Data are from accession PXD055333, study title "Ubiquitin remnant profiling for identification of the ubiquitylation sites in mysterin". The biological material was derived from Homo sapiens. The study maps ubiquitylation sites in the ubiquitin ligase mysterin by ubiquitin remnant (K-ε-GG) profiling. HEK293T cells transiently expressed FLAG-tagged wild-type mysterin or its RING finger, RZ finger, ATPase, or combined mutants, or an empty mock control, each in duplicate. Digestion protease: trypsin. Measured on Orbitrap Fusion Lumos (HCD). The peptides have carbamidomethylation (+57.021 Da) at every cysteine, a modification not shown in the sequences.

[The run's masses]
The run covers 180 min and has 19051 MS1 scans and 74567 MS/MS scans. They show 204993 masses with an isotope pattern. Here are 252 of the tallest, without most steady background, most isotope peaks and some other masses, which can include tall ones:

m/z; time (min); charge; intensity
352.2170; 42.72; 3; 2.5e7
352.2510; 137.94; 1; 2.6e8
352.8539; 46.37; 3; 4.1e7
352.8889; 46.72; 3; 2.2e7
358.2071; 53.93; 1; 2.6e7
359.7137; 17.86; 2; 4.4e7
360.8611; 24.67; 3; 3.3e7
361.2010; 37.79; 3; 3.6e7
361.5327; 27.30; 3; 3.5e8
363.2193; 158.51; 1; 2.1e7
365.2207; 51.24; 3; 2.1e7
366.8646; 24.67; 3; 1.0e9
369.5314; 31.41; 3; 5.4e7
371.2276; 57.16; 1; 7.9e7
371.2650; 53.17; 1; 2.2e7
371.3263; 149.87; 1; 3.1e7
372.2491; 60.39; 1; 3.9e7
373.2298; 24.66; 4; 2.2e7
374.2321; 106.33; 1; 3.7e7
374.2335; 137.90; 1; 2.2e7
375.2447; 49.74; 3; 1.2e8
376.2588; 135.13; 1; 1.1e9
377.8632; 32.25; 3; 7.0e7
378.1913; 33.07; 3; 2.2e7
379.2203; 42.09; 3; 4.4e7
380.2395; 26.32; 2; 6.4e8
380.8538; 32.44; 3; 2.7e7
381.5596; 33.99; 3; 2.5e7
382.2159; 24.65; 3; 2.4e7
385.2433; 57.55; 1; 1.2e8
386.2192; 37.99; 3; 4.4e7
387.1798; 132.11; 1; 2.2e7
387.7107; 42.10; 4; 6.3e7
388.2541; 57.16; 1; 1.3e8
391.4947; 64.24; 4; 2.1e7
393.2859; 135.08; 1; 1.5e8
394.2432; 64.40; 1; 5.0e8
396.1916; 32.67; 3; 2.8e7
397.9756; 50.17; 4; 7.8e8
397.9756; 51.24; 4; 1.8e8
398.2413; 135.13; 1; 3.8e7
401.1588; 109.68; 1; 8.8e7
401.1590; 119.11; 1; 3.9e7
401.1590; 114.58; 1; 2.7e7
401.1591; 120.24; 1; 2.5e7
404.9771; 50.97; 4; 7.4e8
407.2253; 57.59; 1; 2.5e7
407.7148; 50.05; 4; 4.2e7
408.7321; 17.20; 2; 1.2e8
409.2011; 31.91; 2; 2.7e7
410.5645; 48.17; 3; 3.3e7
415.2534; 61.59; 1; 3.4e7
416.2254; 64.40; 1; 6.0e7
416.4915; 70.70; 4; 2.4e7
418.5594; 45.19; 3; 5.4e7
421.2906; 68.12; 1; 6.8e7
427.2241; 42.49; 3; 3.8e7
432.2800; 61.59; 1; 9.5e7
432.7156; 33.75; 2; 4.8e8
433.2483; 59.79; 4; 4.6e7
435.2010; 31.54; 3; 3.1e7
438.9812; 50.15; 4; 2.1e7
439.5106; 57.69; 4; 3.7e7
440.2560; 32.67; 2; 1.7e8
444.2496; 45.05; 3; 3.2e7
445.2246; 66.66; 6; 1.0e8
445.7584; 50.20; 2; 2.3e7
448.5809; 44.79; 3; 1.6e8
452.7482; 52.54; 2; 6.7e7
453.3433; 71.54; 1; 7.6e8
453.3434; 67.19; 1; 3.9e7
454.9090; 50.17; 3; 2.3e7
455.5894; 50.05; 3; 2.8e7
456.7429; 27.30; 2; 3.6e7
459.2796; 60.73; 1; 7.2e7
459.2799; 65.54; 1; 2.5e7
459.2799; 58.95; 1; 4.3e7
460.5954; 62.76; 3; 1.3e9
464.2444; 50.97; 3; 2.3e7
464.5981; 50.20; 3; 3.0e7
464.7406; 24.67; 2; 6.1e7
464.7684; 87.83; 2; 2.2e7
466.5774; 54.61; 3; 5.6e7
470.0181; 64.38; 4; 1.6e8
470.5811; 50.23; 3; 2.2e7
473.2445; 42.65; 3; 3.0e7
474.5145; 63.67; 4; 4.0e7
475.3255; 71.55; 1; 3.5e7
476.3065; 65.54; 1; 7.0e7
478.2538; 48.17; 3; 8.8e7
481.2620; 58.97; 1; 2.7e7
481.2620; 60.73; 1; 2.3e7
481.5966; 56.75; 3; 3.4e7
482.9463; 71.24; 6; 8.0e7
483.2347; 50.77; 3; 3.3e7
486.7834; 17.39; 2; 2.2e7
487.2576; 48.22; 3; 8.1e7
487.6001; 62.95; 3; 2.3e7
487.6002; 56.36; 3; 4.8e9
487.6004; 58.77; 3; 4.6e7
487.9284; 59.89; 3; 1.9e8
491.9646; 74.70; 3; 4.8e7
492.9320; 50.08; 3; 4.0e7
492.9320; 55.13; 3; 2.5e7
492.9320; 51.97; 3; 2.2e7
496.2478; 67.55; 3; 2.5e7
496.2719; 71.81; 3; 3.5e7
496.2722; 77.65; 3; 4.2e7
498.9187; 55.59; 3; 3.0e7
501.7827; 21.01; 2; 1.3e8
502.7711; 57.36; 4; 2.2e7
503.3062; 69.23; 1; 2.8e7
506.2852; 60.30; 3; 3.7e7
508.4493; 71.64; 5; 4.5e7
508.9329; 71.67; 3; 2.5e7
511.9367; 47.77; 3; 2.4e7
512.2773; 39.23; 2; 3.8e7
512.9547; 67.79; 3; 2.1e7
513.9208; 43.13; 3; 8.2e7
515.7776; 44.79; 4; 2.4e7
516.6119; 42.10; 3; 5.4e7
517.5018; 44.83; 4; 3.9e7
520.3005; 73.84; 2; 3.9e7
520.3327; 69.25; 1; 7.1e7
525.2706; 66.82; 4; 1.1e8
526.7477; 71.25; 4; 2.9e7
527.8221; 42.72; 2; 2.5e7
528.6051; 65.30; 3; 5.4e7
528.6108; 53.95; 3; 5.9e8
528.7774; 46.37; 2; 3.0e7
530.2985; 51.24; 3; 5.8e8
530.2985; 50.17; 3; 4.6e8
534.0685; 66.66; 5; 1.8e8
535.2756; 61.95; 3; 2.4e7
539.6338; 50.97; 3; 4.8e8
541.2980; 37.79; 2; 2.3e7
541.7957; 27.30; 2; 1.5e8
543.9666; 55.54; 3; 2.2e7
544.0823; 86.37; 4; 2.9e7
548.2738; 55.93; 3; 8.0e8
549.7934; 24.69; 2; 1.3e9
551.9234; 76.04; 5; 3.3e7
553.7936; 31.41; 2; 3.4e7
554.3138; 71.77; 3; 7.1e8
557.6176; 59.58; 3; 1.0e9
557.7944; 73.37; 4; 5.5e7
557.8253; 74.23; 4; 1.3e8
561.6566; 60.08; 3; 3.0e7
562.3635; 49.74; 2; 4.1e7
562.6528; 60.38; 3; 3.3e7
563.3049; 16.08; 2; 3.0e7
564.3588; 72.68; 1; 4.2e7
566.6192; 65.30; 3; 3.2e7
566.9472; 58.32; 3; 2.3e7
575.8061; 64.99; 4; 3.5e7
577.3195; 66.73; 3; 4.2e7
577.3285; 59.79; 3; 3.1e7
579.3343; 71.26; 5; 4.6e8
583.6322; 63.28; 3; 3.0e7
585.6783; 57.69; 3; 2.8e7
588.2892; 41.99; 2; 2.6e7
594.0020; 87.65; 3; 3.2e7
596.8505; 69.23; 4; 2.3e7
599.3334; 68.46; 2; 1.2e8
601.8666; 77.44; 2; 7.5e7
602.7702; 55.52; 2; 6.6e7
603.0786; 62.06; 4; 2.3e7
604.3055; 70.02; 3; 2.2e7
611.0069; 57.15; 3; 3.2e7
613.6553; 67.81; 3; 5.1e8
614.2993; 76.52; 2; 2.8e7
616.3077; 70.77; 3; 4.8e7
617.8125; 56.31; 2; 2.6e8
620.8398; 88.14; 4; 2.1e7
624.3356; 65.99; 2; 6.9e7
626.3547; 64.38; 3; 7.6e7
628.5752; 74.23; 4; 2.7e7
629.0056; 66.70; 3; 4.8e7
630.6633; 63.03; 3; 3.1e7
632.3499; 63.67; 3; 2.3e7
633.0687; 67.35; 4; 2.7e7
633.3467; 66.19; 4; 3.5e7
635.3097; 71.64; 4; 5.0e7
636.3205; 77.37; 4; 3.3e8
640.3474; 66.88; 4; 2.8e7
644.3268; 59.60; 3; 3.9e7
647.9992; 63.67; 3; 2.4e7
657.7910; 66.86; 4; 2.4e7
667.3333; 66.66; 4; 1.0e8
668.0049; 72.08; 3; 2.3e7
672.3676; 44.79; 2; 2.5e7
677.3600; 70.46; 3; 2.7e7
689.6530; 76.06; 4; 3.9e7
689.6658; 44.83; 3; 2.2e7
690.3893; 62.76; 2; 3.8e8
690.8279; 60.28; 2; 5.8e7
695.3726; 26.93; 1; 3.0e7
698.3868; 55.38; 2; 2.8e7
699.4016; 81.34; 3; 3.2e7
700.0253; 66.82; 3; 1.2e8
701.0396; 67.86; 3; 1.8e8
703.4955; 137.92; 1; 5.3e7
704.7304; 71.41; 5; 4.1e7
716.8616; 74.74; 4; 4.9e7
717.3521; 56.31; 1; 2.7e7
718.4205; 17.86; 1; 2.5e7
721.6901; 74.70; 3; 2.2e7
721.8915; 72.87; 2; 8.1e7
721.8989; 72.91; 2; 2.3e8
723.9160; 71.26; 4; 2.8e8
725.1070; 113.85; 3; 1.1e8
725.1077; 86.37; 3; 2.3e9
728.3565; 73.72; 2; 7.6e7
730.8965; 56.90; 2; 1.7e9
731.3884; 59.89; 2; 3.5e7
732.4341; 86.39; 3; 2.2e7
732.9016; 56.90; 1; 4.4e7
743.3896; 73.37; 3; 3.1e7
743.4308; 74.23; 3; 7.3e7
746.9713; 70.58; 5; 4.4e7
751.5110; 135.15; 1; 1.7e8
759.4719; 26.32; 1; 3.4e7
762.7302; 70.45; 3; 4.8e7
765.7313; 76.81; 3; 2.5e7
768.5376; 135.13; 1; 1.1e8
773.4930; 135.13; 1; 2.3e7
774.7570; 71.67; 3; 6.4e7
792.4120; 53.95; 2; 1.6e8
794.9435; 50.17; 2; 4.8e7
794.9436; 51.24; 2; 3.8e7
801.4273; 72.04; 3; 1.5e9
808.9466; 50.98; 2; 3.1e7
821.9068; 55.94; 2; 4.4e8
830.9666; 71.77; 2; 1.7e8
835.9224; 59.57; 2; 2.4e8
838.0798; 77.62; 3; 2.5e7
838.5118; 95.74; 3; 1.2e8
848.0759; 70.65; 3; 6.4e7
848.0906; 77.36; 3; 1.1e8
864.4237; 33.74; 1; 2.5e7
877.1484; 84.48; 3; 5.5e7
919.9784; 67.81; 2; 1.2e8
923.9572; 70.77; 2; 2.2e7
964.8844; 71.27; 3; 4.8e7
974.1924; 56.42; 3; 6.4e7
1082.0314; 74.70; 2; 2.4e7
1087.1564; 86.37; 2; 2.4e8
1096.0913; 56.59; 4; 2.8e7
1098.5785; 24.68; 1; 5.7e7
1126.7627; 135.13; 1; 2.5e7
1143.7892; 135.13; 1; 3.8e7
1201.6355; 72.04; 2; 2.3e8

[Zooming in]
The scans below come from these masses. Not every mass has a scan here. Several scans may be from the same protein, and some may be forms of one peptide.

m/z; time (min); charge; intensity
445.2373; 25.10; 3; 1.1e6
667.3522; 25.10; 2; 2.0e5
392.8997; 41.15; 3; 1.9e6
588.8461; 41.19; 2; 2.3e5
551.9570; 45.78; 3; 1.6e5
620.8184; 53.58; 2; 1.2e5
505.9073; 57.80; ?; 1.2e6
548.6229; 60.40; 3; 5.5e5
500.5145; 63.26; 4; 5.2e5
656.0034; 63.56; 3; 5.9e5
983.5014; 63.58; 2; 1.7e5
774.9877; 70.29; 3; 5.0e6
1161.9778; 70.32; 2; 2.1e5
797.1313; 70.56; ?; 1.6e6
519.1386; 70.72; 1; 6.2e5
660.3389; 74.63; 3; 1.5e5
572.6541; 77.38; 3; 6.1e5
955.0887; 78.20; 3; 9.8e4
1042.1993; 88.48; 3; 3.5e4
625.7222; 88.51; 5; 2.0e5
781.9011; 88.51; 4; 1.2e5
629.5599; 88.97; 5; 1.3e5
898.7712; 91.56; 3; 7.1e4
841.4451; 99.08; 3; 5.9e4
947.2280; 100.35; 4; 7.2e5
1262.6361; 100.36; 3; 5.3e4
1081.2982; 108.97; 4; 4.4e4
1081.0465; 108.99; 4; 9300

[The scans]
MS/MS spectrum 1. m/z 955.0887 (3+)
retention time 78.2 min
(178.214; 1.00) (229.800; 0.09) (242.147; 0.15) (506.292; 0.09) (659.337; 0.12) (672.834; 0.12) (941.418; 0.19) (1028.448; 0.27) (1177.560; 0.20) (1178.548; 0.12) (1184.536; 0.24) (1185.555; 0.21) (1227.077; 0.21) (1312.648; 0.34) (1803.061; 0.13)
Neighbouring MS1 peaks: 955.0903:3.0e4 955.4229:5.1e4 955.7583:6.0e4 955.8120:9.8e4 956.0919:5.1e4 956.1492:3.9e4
Possible peptides:
* DK[GG]AQETMDSLAM[Oxidation]VEGVSSCQDLYR: very low, 30%
* DK[GG]AQETM[Oxidation]DSLAMVEGVSSCQDLYR: very low, 25%
These differ only in where the modification sits.
Protein: Dynein axonemal assembly factor 5 (DNAAF5, Q86Y56), if the peptide is right
Annotation under the best match: 941.42 y7; 1028.45 y8; 1184.54 y10

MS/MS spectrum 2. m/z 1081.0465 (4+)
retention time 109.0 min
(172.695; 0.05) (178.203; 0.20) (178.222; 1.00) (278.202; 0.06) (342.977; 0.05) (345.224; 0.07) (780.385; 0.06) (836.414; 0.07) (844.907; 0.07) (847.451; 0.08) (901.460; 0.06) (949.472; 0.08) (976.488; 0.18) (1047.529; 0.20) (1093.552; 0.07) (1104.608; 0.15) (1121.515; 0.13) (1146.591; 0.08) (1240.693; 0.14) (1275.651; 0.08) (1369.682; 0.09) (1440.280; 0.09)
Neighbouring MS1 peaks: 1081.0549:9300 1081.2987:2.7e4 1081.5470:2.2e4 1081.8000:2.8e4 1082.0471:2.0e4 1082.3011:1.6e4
Possible peptides:
* HEAGEALGAIGDPEVLEILK[GG]QYSSDPVIEVAETCQLAVR: high, 90%
Protein: Deoxyhypusine hydroxylase (DOHH, Q9BU89)
Annotation: 345.22 y3; 780.39 b16^2; 844.91 b17^2; 847.45 y7; 901.46 b18^2; 949.47 b10; 976.49 y8; 1047.53 y9; 1121.52 b12; 1146.59 y10; 1275.65 y11

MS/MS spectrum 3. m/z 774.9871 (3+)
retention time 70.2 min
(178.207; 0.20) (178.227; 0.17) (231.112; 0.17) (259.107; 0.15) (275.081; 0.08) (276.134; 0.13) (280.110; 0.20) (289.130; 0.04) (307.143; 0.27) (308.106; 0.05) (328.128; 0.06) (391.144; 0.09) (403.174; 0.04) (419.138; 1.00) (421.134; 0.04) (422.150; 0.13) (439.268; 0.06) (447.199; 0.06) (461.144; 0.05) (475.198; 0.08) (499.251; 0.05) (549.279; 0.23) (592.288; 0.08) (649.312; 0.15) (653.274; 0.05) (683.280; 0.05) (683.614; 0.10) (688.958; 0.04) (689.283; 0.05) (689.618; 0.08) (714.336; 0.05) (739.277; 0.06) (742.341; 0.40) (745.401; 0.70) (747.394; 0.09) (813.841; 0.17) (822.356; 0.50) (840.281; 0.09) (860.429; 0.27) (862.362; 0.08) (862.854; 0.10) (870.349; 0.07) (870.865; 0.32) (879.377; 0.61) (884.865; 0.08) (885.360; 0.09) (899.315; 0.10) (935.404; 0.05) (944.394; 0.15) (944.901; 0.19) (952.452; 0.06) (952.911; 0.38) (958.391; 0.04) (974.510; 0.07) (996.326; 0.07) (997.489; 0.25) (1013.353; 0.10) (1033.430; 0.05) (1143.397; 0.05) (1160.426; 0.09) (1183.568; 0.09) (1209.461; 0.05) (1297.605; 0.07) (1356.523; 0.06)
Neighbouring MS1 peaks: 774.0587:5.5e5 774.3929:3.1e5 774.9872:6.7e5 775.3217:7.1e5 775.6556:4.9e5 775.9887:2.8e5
Possible peptides:
* [Gln->pyro-Glu]-QFCFNCGENWHDPVK[GG]CK: high, 95%
* [Gln->pyro-Glu]-QFCFNCGENWHDPVKCK[GG]: very low, 5%
These differ only in where the modification sits.
Protein: E3 ubiquitin-protein ligase ARIH1 (ARIH1, Q9Y4X5)
Annotation under the best match: 231.11 a2; 259.11 b2; 275.08 int NC; 280.11 int FC-28; 307.14 y2; 308.11 int FC; 391.14 a3; 403.17 int K[GG]C; 419.14 b3; 422.15 int CFN; 439.27 int PVK[GG]; 461.14 int NCGE; 499.25 y7^2; 549.28 y3; 592.29 y8^2; 649.31 y9^2; 688.96 y15^3; 742.34 y11^2; 745.40 y5; 813.84 y12-17^2; 822.36 y12^2; 840.28 b6; 860.43 y6; 870.87 y13-17^2; 879.38 y13^2; 944.39 y14-17^2; 944.90 y14-17^2 iso1; 952.91 y14^2; 997.49 y7; 1183.57 y8; 1297.61 y9

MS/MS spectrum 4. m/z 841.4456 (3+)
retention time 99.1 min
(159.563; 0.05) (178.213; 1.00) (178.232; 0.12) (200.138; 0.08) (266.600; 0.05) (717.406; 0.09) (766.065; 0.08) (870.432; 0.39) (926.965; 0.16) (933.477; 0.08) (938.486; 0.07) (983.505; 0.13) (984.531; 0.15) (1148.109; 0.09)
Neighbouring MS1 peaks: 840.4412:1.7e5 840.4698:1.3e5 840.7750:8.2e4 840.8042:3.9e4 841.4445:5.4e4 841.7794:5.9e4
Possible peptides:
* NLSK[GG]ILPALCHDITDWVVGTR: high, 90%
Protein: Dynein axonemal assembly factor 5 (DNAAF5, Q86Y56)
Annotation: 200.14 a2; 717.41 y6; 870.43 y15^2; 926.97 y16^2; 933.48 y8; 983.51 y17^2; 1148.11 y19^2

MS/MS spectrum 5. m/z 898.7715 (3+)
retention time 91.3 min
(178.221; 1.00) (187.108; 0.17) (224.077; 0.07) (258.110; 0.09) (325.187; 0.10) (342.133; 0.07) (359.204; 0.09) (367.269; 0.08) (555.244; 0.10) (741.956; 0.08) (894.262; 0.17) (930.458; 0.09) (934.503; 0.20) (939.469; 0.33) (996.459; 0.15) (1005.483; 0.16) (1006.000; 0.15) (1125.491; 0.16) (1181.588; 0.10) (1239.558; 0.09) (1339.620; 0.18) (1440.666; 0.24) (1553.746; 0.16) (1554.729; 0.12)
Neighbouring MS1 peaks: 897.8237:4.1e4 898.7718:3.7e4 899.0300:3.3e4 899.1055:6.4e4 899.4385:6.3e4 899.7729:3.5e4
Possible peptides:
* DVQETLMPQVLTTLEEDSK[GG]M[Oxidation]TR: high, 90%
Protein: Dynein axonemal assembly factor 5 (DNAAF5, Q86Y56)
Annotation: 187.11 a2; 325.19 int PQV; 359.20 y3-64; 555.24 b5-18; 930.46 y15-18^2; 939.47 y15^2; 1125.49 y8; 1339.62 y10; 1440.67 y11; 1553.75 y12

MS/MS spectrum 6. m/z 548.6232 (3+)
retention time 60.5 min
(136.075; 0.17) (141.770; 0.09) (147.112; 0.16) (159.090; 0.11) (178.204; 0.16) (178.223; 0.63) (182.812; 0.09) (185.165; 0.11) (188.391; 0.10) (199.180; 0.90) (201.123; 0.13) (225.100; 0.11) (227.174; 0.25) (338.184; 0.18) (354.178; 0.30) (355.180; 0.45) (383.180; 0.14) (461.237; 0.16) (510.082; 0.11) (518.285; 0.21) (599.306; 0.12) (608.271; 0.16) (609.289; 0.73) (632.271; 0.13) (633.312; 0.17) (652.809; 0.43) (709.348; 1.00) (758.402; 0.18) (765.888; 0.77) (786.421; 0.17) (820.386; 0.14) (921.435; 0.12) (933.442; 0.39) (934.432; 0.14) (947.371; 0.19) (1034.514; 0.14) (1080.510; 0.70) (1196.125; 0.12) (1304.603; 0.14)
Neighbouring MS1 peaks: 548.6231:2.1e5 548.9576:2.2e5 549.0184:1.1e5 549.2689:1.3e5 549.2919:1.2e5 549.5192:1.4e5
Possible peptides:
* ILLSHFNWDK[GG]EK: moderate, 80%
* ILLSHFNWDKEK[GG]: very low, 20%
These differ only in where the modification sits.
Protein: E3 ubiquitin-protein ligase ARIH1 (ARIH1, Q9Y4X5)
Annotation under the best match: 147.11 y1; 159.09 immonium W; 199.18 a2; 201.12 int LS; 225.10 int SH; 227.17 b2; 338.18 int LSH; 518.29 y3; 609.29 y8^2; 633.31 y4; 652.81 y9^2; 709.35 y10^2; 765.89 y11^2; 933.44 y6; 1080.51 y7; 1304.60 y9

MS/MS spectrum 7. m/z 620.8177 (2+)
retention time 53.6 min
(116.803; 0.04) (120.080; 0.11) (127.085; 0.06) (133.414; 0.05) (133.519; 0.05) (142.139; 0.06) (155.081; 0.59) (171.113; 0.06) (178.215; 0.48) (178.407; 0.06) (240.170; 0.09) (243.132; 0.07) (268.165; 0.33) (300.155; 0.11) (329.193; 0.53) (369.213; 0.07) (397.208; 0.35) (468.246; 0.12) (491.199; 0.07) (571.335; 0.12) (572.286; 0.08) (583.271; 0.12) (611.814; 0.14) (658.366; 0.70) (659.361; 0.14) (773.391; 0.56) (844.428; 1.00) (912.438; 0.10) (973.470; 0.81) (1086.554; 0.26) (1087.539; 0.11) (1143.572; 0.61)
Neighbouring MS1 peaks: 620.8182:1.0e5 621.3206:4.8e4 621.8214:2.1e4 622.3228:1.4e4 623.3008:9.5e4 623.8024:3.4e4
Possible peptides:
* PGLEADSK[GG]PGR: very high, 99%
Protein: Dynein axonemal assembly factor 5 (DNAAF5, Q86Y56)
Annotation: 127.09 a2; 155.08 b2; 171.11 int GL; 240.17 a3; 243.13 int LE; 268.17 b3; 300.16 int GLE; 329.19 y3; 369.21 a4; 397.21 b4; 468.25 b5; 571.34 y4; 572.29 y10^2; 583.27 b6; 611.81 parent-18^2; 658.37 y5; 773.39 y6; 844.43 y7; 912.44 b8; 973.47 y8; 1086.55 y9; 1143.57 y10

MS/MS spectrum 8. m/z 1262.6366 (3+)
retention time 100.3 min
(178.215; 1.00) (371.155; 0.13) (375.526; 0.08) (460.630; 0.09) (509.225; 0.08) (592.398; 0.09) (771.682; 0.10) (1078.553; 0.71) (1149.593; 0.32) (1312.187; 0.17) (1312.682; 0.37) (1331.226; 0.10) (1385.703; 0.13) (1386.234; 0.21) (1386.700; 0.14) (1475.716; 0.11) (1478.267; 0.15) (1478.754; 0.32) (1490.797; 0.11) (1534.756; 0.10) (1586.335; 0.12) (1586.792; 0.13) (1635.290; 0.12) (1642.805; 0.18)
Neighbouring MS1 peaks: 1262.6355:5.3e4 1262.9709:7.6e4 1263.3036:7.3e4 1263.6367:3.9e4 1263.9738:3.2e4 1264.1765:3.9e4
Possible peptides:
* ATDTINSQGQFPSYLETVTK[GG]DILAPNLQWHAGR: low, 60%
Protein: Dynein axonemal assembly factor 5 (DNAAF5, Q86Y56), if the peptide is right
Annotation: 371.16 b4-18; 1078.55 y9; 1149.59 y10; 1312.19 y22^2; 1312.68 y22^2 iso1; 1385.70 y23^2; 1478.27 y25^2; 1490.80 y13; 1642.81 y28^2

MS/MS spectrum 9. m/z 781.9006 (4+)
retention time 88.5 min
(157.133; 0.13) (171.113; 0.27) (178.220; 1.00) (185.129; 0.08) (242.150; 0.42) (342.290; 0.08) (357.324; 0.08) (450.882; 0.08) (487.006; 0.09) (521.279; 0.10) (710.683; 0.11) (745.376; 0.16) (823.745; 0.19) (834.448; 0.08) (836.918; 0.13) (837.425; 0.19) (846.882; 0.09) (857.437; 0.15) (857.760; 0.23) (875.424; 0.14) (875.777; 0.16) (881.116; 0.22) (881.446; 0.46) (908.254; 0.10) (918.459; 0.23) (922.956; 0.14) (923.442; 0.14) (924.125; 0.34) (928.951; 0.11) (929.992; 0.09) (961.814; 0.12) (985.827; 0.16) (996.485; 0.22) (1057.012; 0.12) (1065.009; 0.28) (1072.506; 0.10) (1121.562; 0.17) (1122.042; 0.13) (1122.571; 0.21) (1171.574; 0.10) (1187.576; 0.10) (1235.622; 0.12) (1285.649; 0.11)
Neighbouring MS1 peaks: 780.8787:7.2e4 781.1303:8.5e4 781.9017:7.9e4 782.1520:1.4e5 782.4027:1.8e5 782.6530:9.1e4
Possible peptides:
* VAAIEATGAVIHFGN[Deamidated]GK[GG]SVDDVLSHFAQR: high, 85%
Protein: Dynein axonemal assembly factor 5 (DNAAF5, Q86Y56)
Annotation: 157.13 int AI-28; 171.11 b2; 185.13 int AI; 242.15 b3; 521.28 y4; 745.38 y6; 823.75 y22^3; 836.92 y14^2; 837.43 y14^2 iso1; 857.44 y23^3; 881.12 y24^3; 881.45 y24^3 iso1; 922.96 y16^2; 924.13 y25^3; 961.81 y26^3; 996.49 y17^2; 1065.01 y18^2; 1121.56 y19^2; 1187.58 y10; 1285.65 y23^2

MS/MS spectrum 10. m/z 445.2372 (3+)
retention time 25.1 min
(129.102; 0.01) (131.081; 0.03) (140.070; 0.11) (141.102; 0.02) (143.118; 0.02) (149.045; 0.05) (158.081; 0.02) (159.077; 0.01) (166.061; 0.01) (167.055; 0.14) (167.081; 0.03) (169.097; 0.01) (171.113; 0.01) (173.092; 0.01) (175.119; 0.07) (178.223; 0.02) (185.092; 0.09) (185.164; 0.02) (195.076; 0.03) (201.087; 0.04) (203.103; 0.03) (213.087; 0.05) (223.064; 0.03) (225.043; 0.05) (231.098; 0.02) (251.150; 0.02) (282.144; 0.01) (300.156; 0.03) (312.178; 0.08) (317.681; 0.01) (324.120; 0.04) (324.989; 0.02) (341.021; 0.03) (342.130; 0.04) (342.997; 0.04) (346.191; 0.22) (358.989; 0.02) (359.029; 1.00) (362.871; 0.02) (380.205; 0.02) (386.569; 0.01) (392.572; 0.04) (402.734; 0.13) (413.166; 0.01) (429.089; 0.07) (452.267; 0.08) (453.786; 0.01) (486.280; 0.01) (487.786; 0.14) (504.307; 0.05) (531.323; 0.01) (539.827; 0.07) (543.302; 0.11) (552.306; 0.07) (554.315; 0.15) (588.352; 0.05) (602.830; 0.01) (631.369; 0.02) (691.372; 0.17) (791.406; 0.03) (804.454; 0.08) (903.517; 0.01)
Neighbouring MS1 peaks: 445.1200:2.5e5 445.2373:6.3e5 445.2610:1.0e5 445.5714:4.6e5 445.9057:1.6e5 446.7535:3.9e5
Possible peptides:
* ETEAVIHK[GG]HR: very high, 99%
Protein: Dynein axonemal assembly factor 5 (DNAAF5, Q86Y56)
Annotation: 175.12 y1; 203.10 a2; 213.09 b2-18; 231.10 b2; 282.14 int EAV-18; 300.16 int EAV; 312.18 y2; 342.13 b3-18; 346.19 y4^2; 402.73 y5^2; 413.17 b4-18; 452.27 y6^2; 487.79 y7^2; 543.30 y8-18^2; 552.31 y8^2; 554.32 y3; 602.83 y9^2; 691.37 y4; 804.45 y5

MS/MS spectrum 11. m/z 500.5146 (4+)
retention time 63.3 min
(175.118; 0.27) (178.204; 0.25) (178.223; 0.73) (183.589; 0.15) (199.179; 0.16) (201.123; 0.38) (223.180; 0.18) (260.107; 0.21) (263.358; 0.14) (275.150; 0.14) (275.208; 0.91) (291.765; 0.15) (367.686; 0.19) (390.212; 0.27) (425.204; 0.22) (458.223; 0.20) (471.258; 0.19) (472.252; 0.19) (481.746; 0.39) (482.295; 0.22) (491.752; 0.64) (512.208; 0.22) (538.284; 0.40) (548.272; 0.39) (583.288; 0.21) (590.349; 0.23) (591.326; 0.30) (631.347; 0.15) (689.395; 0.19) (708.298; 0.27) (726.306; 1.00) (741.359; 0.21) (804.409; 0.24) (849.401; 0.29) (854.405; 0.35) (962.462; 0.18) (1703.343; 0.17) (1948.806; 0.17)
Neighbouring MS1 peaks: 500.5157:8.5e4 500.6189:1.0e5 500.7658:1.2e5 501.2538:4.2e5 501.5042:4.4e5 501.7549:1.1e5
Possible peptides:
* DLK[GG]PENILLDDHGHIR: high, 90%
Protein: G protein-coupled receptor kinase 6 (GRK6, P43250)
Annotation: 175.12 y1; 201.12 a2; 367.69 y6^2; 425.20 y7^2; 471.26 b3; 481.75 y8^2; 538.28 y9^2; 849.40 y7; 962.46 y8

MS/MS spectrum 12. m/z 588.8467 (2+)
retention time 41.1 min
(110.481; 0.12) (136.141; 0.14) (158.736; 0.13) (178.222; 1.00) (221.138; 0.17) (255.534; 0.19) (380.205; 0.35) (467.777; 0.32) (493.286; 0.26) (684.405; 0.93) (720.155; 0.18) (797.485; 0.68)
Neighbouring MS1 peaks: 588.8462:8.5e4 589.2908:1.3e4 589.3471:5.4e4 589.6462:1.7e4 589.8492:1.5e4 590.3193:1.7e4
Possible peptides:
* K[GG]HIGPLLER: high, 90%
Protein: Dynein axonemal assembly factor 5 (DNAAF5, Q86Y56)
Annotation: 380.21 b2; 467.78 y8^2; 493.29 b3; 684.41 y6; 797.49 y7

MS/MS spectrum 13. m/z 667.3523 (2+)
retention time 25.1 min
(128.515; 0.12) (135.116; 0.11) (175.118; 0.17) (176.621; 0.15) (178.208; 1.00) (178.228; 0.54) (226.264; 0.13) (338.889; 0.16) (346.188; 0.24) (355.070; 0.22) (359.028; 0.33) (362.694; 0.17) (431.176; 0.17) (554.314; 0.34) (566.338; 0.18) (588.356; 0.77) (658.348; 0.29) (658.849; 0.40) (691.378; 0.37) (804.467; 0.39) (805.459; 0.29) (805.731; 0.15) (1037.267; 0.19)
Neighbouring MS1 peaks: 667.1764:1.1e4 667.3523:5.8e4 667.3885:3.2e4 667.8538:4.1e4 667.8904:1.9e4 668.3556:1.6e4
The same neutral mass as scan 10, at another charge and at about the same time. The peaks in common include that scan's y1, y3, y4 and y5.
Possible peptides:
* ETEAVIHK[GG]HR: very high, 99%
Protein: Dynein axonemal assembly factor 5 (DNAAF5, Q86Y56)
Annotation: 175.12 y1; 431.18 b4; 554.31 y3; 658.35 parent-18^2; 658.85 parent-17^2; 691.38 y4; 804.47 y5

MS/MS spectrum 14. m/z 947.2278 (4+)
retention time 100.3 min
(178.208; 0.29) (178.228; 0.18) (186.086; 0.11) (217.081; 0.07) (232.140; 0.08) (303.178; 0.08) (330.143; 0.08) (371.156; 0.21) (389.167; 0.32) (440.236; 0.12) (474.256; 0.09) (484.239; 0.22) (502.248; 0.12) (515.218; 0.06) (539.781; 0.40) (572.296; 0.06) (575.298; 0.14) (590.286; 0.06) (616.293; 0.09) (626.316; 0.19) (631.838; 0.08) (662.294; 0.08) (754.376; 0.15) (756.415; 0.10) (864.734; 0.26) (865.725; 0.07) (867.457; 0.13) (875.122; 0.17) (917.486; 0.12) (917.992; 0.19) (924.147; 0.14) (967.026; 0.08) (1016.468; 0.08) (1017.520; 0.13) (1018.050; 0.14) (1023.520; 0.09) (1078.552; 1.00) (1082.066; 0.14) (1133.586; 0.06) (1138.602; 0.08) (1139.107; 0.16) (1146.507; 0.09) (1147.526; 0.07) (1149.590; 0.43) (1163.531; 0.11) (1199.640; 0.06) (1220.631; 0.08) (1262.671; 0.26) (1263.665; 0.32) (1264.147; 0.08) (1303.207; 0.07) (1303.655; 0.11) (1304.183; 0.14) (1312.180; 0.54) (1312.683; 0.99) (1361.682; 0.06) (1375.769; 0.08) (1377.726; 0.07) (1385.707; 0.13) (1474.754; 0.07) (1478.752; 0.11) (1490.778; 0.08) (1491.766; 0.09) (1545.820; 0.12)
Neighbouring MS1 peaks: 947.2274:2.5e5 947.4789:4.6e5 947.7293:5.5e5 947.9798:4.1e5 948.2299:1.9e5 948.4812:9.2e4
Possible peptides:
* ATDTINSQGQFPSYLETVTK[GG]DILAPNLQWHAGR: very high, 99%
Protein: Dynein axonemal assembly factor 5 (DNAAF5, Q86Y56)
Annotation: 186.09 int QG; 217.08 int TD; 232.14 y2; 303.18 y3; 330.14 int NSQ; 371.16 b4-18; 389.17 b4; 440.24 y4; 474.26 a5; 484.24 b5-18; 502.25 b5; 539.78 y9^2; 575.30 y10^2; 616.29 b6; 626.32 y5; 631.84 y11^2; 754.38 y6; 867.46 y7; 875.12 y22^3; 917.49 y15^2; 917.99 y15^2 iso1; 924.15 y23^3; 967.03 y16^2; 1016.47 b10; 1078.55 y9; 1082.07 y18^2; 1138.60 y19^2; 1139.11 y19^2 iso1; 1146.51 b11-17; 1149.59 y10; 1163.53 b11; 1262.67 y11; 1263.67 y21^2; 1303.66 y22-17^2; 1312.18 y22^2; 1312.68 y22^2 iso1; 1375.77 y12; 1385.71 y23^2; 1490.78 y13

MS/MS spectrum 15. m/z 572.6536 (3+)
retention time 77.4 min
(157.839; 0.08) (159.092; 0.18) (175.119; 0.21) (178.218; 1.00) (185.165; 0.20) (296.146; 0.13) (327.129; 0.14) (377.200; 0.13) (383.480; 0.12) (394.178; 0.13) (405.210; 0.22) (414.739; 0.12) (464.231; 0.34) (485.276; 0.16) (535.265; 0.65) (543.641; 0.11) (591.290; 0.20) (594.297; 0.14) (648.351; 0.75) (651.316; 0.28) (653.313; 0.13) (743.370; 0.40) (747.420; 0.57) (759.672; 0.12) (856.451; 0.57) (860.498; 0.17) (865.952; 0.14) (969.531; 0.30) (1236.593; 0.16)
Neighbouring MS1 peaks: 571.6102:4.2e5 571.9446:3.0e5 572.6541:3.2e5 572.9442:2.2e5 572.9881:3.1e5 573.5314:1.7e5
Possible peptides:
* K[GG]TPSASGLLVLASAMR: very high, 99%
Protein: Dynein axonemal assembly factor 5 (DNAAF5, Q86Y56)
Annotation: 175.12 y1; 377.20 y3; 464.23 y4; 485.28 b9^2; 535.27 y5; 648.35 y6; 743.37 b7; 747.42 y7; 856.45 b8; 860.50 y8; 969.53 b9

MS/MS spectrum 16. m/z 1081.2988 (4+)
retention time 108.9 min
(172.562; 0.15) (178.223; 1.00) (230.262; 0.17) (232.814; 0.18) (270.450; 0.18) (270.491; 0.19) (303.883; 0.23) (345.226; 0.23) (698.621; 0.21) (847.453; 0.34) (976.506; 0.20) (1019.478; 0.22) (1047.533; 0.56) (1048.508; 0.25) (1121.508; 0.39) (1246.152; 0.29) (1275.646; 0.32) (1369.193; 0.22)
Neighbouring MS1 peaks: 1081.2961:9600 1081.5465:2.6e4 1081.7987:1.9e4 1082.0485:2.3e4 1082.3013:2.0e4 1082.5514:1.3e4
Possible peptides:
* HEAGEALGAIGDPEVLEILK[GG]QYSSDPVIEVAETCQLAVR selected as M+1: low, 60%
Protein: Deoxyhypusine hydroxylase (DOHH, Q9BU89), if the peptide is right
Annotation: 345.23 y3; 847.45 y7; 976.51 y8; 1047.53 y9; 1121.51 b12; 1275.65 y11; 1369.19 b25^2

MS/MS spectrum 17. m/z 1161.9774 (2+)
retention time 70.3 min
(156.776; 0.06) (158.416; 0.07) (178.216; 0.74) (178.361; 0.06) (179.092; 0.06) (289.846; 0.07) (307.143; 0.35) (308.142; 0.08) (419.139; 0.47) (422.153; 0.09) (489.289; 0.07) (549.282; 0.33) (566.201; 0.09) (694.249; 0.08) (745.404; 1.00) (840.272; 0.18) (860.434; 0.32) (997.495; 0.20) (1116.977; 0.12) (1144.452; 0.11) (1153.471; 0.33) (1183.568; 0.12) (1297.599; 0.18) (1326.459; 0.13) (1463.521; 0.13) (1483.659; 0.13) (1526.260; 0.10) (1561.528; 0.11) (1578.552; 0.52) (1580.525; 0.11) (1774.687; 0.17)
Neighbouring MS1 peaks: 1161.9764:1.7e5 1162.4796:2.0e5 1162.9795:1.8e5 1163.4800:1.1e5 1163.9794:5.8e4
Same neutral mass as scan 3, at another charge and at about the same time. Recurring here: scan 3's b6, y2, y3, y5, y6, y7, y8 and y9.
Possible peptides:
* [Gln->pyro-Glu]-QFCFNCGENWHDPVK[GG]CK: very high, 99%
Protein: E3 ubiquitin-protein ligase ARIH1 (ARIH1, Q9Y4X5)
Annotation: 307.14 y2; 419.14 b3; 549.28 y3; 566.20 b4; 745.40 y5; 840.27 b6; 860.43 y6; 997.50 y7; 1153.47 parent-17^2; 1183.57 y8; 1297.60 y9; 1326.46 b10; 1463.52 b11; 1483.66 y11; 1561.53 b12-17; 1578.55 b12; 1774.69 b14

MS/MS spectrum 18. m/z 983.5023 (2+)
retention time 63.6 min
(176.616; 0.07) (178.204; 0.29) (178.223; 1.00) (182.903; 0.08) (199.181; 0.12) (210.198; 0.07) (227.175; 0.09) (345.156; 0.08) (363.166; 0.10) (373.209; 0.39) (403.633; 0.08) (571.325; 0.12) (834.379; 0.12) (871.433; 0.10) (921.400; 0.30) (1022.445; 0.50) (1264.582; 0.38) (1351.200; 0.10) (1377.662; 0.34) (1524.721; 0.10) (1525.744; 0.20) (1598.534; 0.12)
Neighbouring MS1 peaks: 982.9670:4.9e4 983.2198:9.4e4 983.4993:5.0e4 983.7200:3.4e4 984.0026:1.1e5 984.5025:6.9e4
Possible peptides:
* IINTFLK[GG]TSGGMTDPEK: very high, 99%
Protein: Dynein axonemal assembly factor 5 (DNAAF5, Q86Y56)
Annotation: 199.18 a2; 227.18 b2; 345.16 int NTF-18; 363.17 int NTF; 373.21 y3; 571.33 b5-18; 834.38 y8; 921.40 y9; 1022.45 y10; 1264.58 y11; 1377.66 y12; 1524.72 y13

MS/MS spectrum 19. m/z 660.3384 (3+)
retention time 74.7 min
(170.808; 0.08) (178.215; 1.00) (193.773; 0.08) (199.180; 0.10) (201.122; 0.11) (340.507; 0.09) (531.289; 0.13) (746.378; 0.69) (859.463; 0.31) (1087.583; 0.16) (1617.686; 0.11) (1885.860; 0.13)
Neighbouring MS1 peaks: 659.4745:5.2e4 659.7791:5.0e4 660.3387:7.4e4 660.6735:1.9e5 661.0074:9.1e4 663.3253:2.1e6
Possible peptides:
* QMYK[GG]NLDLLSQLNER: high, 90%
Protein: Rab5 GDP/GTP exchange factor (RABGEF1, Q9UJ41)
Annotation: 201.12 int LS; 531.29 y4; 746.38 y6; 859.46 y7; 1087.58 y9

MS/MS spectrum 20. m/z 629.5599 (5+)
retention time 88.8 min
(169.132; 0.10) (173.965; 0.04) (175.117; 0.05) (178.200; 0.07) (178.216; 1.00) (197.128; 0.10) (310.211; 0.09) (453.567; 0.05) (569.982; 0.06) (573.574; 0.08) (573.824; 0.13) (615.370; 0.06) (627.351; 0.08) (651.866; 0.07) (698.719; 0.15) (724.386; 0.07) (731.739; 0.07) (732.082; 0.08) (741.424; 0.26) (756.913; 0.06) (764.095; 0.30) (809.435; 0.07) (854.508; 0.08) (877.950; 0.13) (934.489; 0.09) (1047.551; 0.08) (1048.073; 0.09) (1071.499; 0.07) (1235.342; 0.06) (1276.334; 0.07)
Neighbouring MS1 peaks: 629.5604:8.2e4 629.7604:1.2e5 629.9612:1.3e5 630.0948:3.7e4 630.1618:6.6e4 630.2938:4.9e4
Possible peptides:
* VK[GG]SAQLLPVLLLHAEDHATQHLEVVLR: high, 90%
Protein: Dynein axonemal assembly factor 5 (DNAAF5, Q86Y56)
Annotation: 175.12 y1; 310.21 int LPV; 651.87 y11^2; 698.72 y18^3; 731.74 y19^3; 741.42 b6; 764.10 y20^3; 854.51 b7; 877.95 y15^2; 934.49 y16^2

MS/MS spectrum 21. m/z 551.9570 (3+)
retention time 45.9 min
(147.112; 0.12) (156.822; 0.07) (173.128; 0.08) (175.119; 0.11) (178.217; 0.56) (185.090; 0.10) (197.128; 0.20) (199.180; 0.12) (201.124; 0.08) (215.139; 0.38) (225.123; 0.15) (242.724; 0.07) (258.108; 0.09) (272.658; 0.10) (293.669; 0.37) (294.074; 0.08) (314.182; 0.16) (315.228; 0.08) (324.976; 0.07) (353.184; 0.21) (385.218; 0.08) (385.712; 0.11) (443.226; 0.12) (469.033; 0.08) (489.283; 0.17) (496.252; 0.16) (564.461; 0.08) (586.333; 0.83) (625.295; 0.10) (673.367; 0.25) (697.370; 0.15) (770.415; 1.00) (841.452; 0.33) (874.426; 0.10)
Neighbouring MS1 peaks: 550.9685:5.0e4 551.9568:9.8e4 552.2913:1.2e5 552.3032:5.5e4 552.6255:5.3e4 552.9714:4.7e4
Possible peptides:
* EIQEAK[GG]APSPSINR: high, 90%
Protein: Rab5 GDP/GTP exchange factor (RABGEF1, Q9UJ41)
Annotation: 173.13 int SI-28; 175.12 y1; 185.09 int PS; 201.12 int SI; 215.14 a2; 225.12 b2-18; 258.11 int QE; 293.67 y5^2; 314.18 int AK[GG]; 353.18 b3-18; 385.22 y3-17; 385.71 y7^2; 443.23 int EAK[GG]; 489.28 y4; 586.33 y5; 673.37 y6; 697.37 y12-18^2; 770.42 y7; 841.45 y8

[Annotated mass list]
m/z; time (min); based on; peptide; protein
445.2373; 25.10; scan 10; ETEAVIHK[GG]HR; DNAAF5
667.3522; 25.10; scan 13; ETEAVIHK[GG]HR; DNAAF5
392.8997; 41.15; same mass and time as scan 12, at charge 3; K[GG]HIGPLLER; DNAAF5
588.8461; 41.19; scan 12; K[GG]HIGPLLER; DNAAF5
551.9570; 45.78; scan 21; EIQEAK[GG]APSPSINR; RABGEF1
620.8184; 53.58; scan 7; PGLEADSK[GG]PGR; DNAAF5
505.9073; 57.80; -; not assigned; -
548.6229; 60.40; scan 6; ILLSHFNWDK[GG]EK (site uncertain); ARIH1
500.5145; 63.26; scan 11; DLK[GG]PENILLDDHGHIR; GRK6
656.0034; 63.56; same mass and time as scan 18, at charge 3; IINTFLK[GG]TSGGMTDPEK; DNAAF5
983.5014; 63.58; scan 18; IINTFLK[GG]TSGGMTDPEK; DNAAF5
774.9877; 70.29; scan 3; [Gln->pyro-Glu]-QFCFNCGENWHDPVK[GG]CK (site uncertain); ARIH1
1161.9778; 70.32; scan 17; [Gln->pyro-Glu]-QFCFNCGENWHDPVK[GG]CK; ARIH1
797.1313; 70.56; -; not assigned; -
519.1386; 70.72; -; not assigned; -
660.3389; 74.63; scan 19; QMYK[GG]NLDLLSQLNER; RABGEF1
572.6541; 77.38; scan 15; K[GG]TPSASGLLVLASAMR; DNAAF5
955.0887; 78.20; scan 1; DK[GG]AQETMDSLAM[Oxidation]VEGVSSCQDLYR (only a guess); DNAAF5, if the peptide is right
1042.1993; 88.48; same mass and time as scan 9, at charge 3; VAAIEATGAVIHFGN[Deamidated]GK[GG]SVDDVLSHFAQR; DNAAF5
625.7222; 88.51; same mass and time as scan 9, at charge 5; VAAIEATGAVIHFGN[Deamidated]GK[GG]SVDDVLSHFAQR; DNAAF5
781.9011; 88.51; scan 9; VAAIEATGAVIHFGN[Deamidated]GK[GG]SVDDVLSHFAQR; DNAAF5
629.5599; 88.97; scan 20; VK[GG]SAQLLPVLLLHAEDHATQHLEVVLR; DNAAF5
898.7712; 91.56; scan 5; DVQETLMPQVLTTLEEDSK[GG]M[Oxidation]TR; DNAAF5
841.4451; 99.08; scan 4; NLSK[GG]ILPALCHDITDWVVGTR; DNAAF5
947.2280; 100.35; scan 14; ATDTINSQGQFPSYLETVTK[GG]DILAPNLQWHAGR; DNAAF5
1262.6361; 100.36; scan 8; ATDTINSQGQFPSYLETVTK[GG]DILAPNLQWHAGR (uncertain); DNAAF5, if the peptide is right
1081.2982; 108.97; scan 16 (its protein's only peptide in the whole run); HEAGEALGAIGDPEVLEILK[GG]QYSSDPVIEVAETCQLAVR selected as M+1 (uncertain); DOHH, if the peptide is right (rests on one peptide)
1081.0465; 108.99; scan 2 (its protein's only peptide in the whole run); HEAGEALGAIGDPEVLEILK[GG]QYSSDPVIEVAETCQLAVR; DOHH (rests on one peptide)

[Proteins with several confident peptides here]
- Scans 3, 6 and 17: 2 peptides of E3 ubiquitin-protein ligase ARIH1 (ARIH1, Q9Y4X5). These scans cover residues 133-144 and 302-318 of its 557 residues.
- Scans 4, 5, 7, 9, 10, 12, 13, 14, 15, 18 and 20: 10 peptides of Dynein axonemal assembly factor 5 (DNAAF5, Q86Y56). These scans cover residues 36-46, 225-253, 356-403, 446-461, 561-569, 636-668, 697-718, 724-740 and 827-836 of its 855 residues. Scans 1 and 8 may belong here too.
- Scans 19 and 21: 2 peptides of Rab5 GDP/GTP exchange factor (RABGEF1, Q9UJ41). These scans cover residues 116-129 and 409-423 of its 491 residues.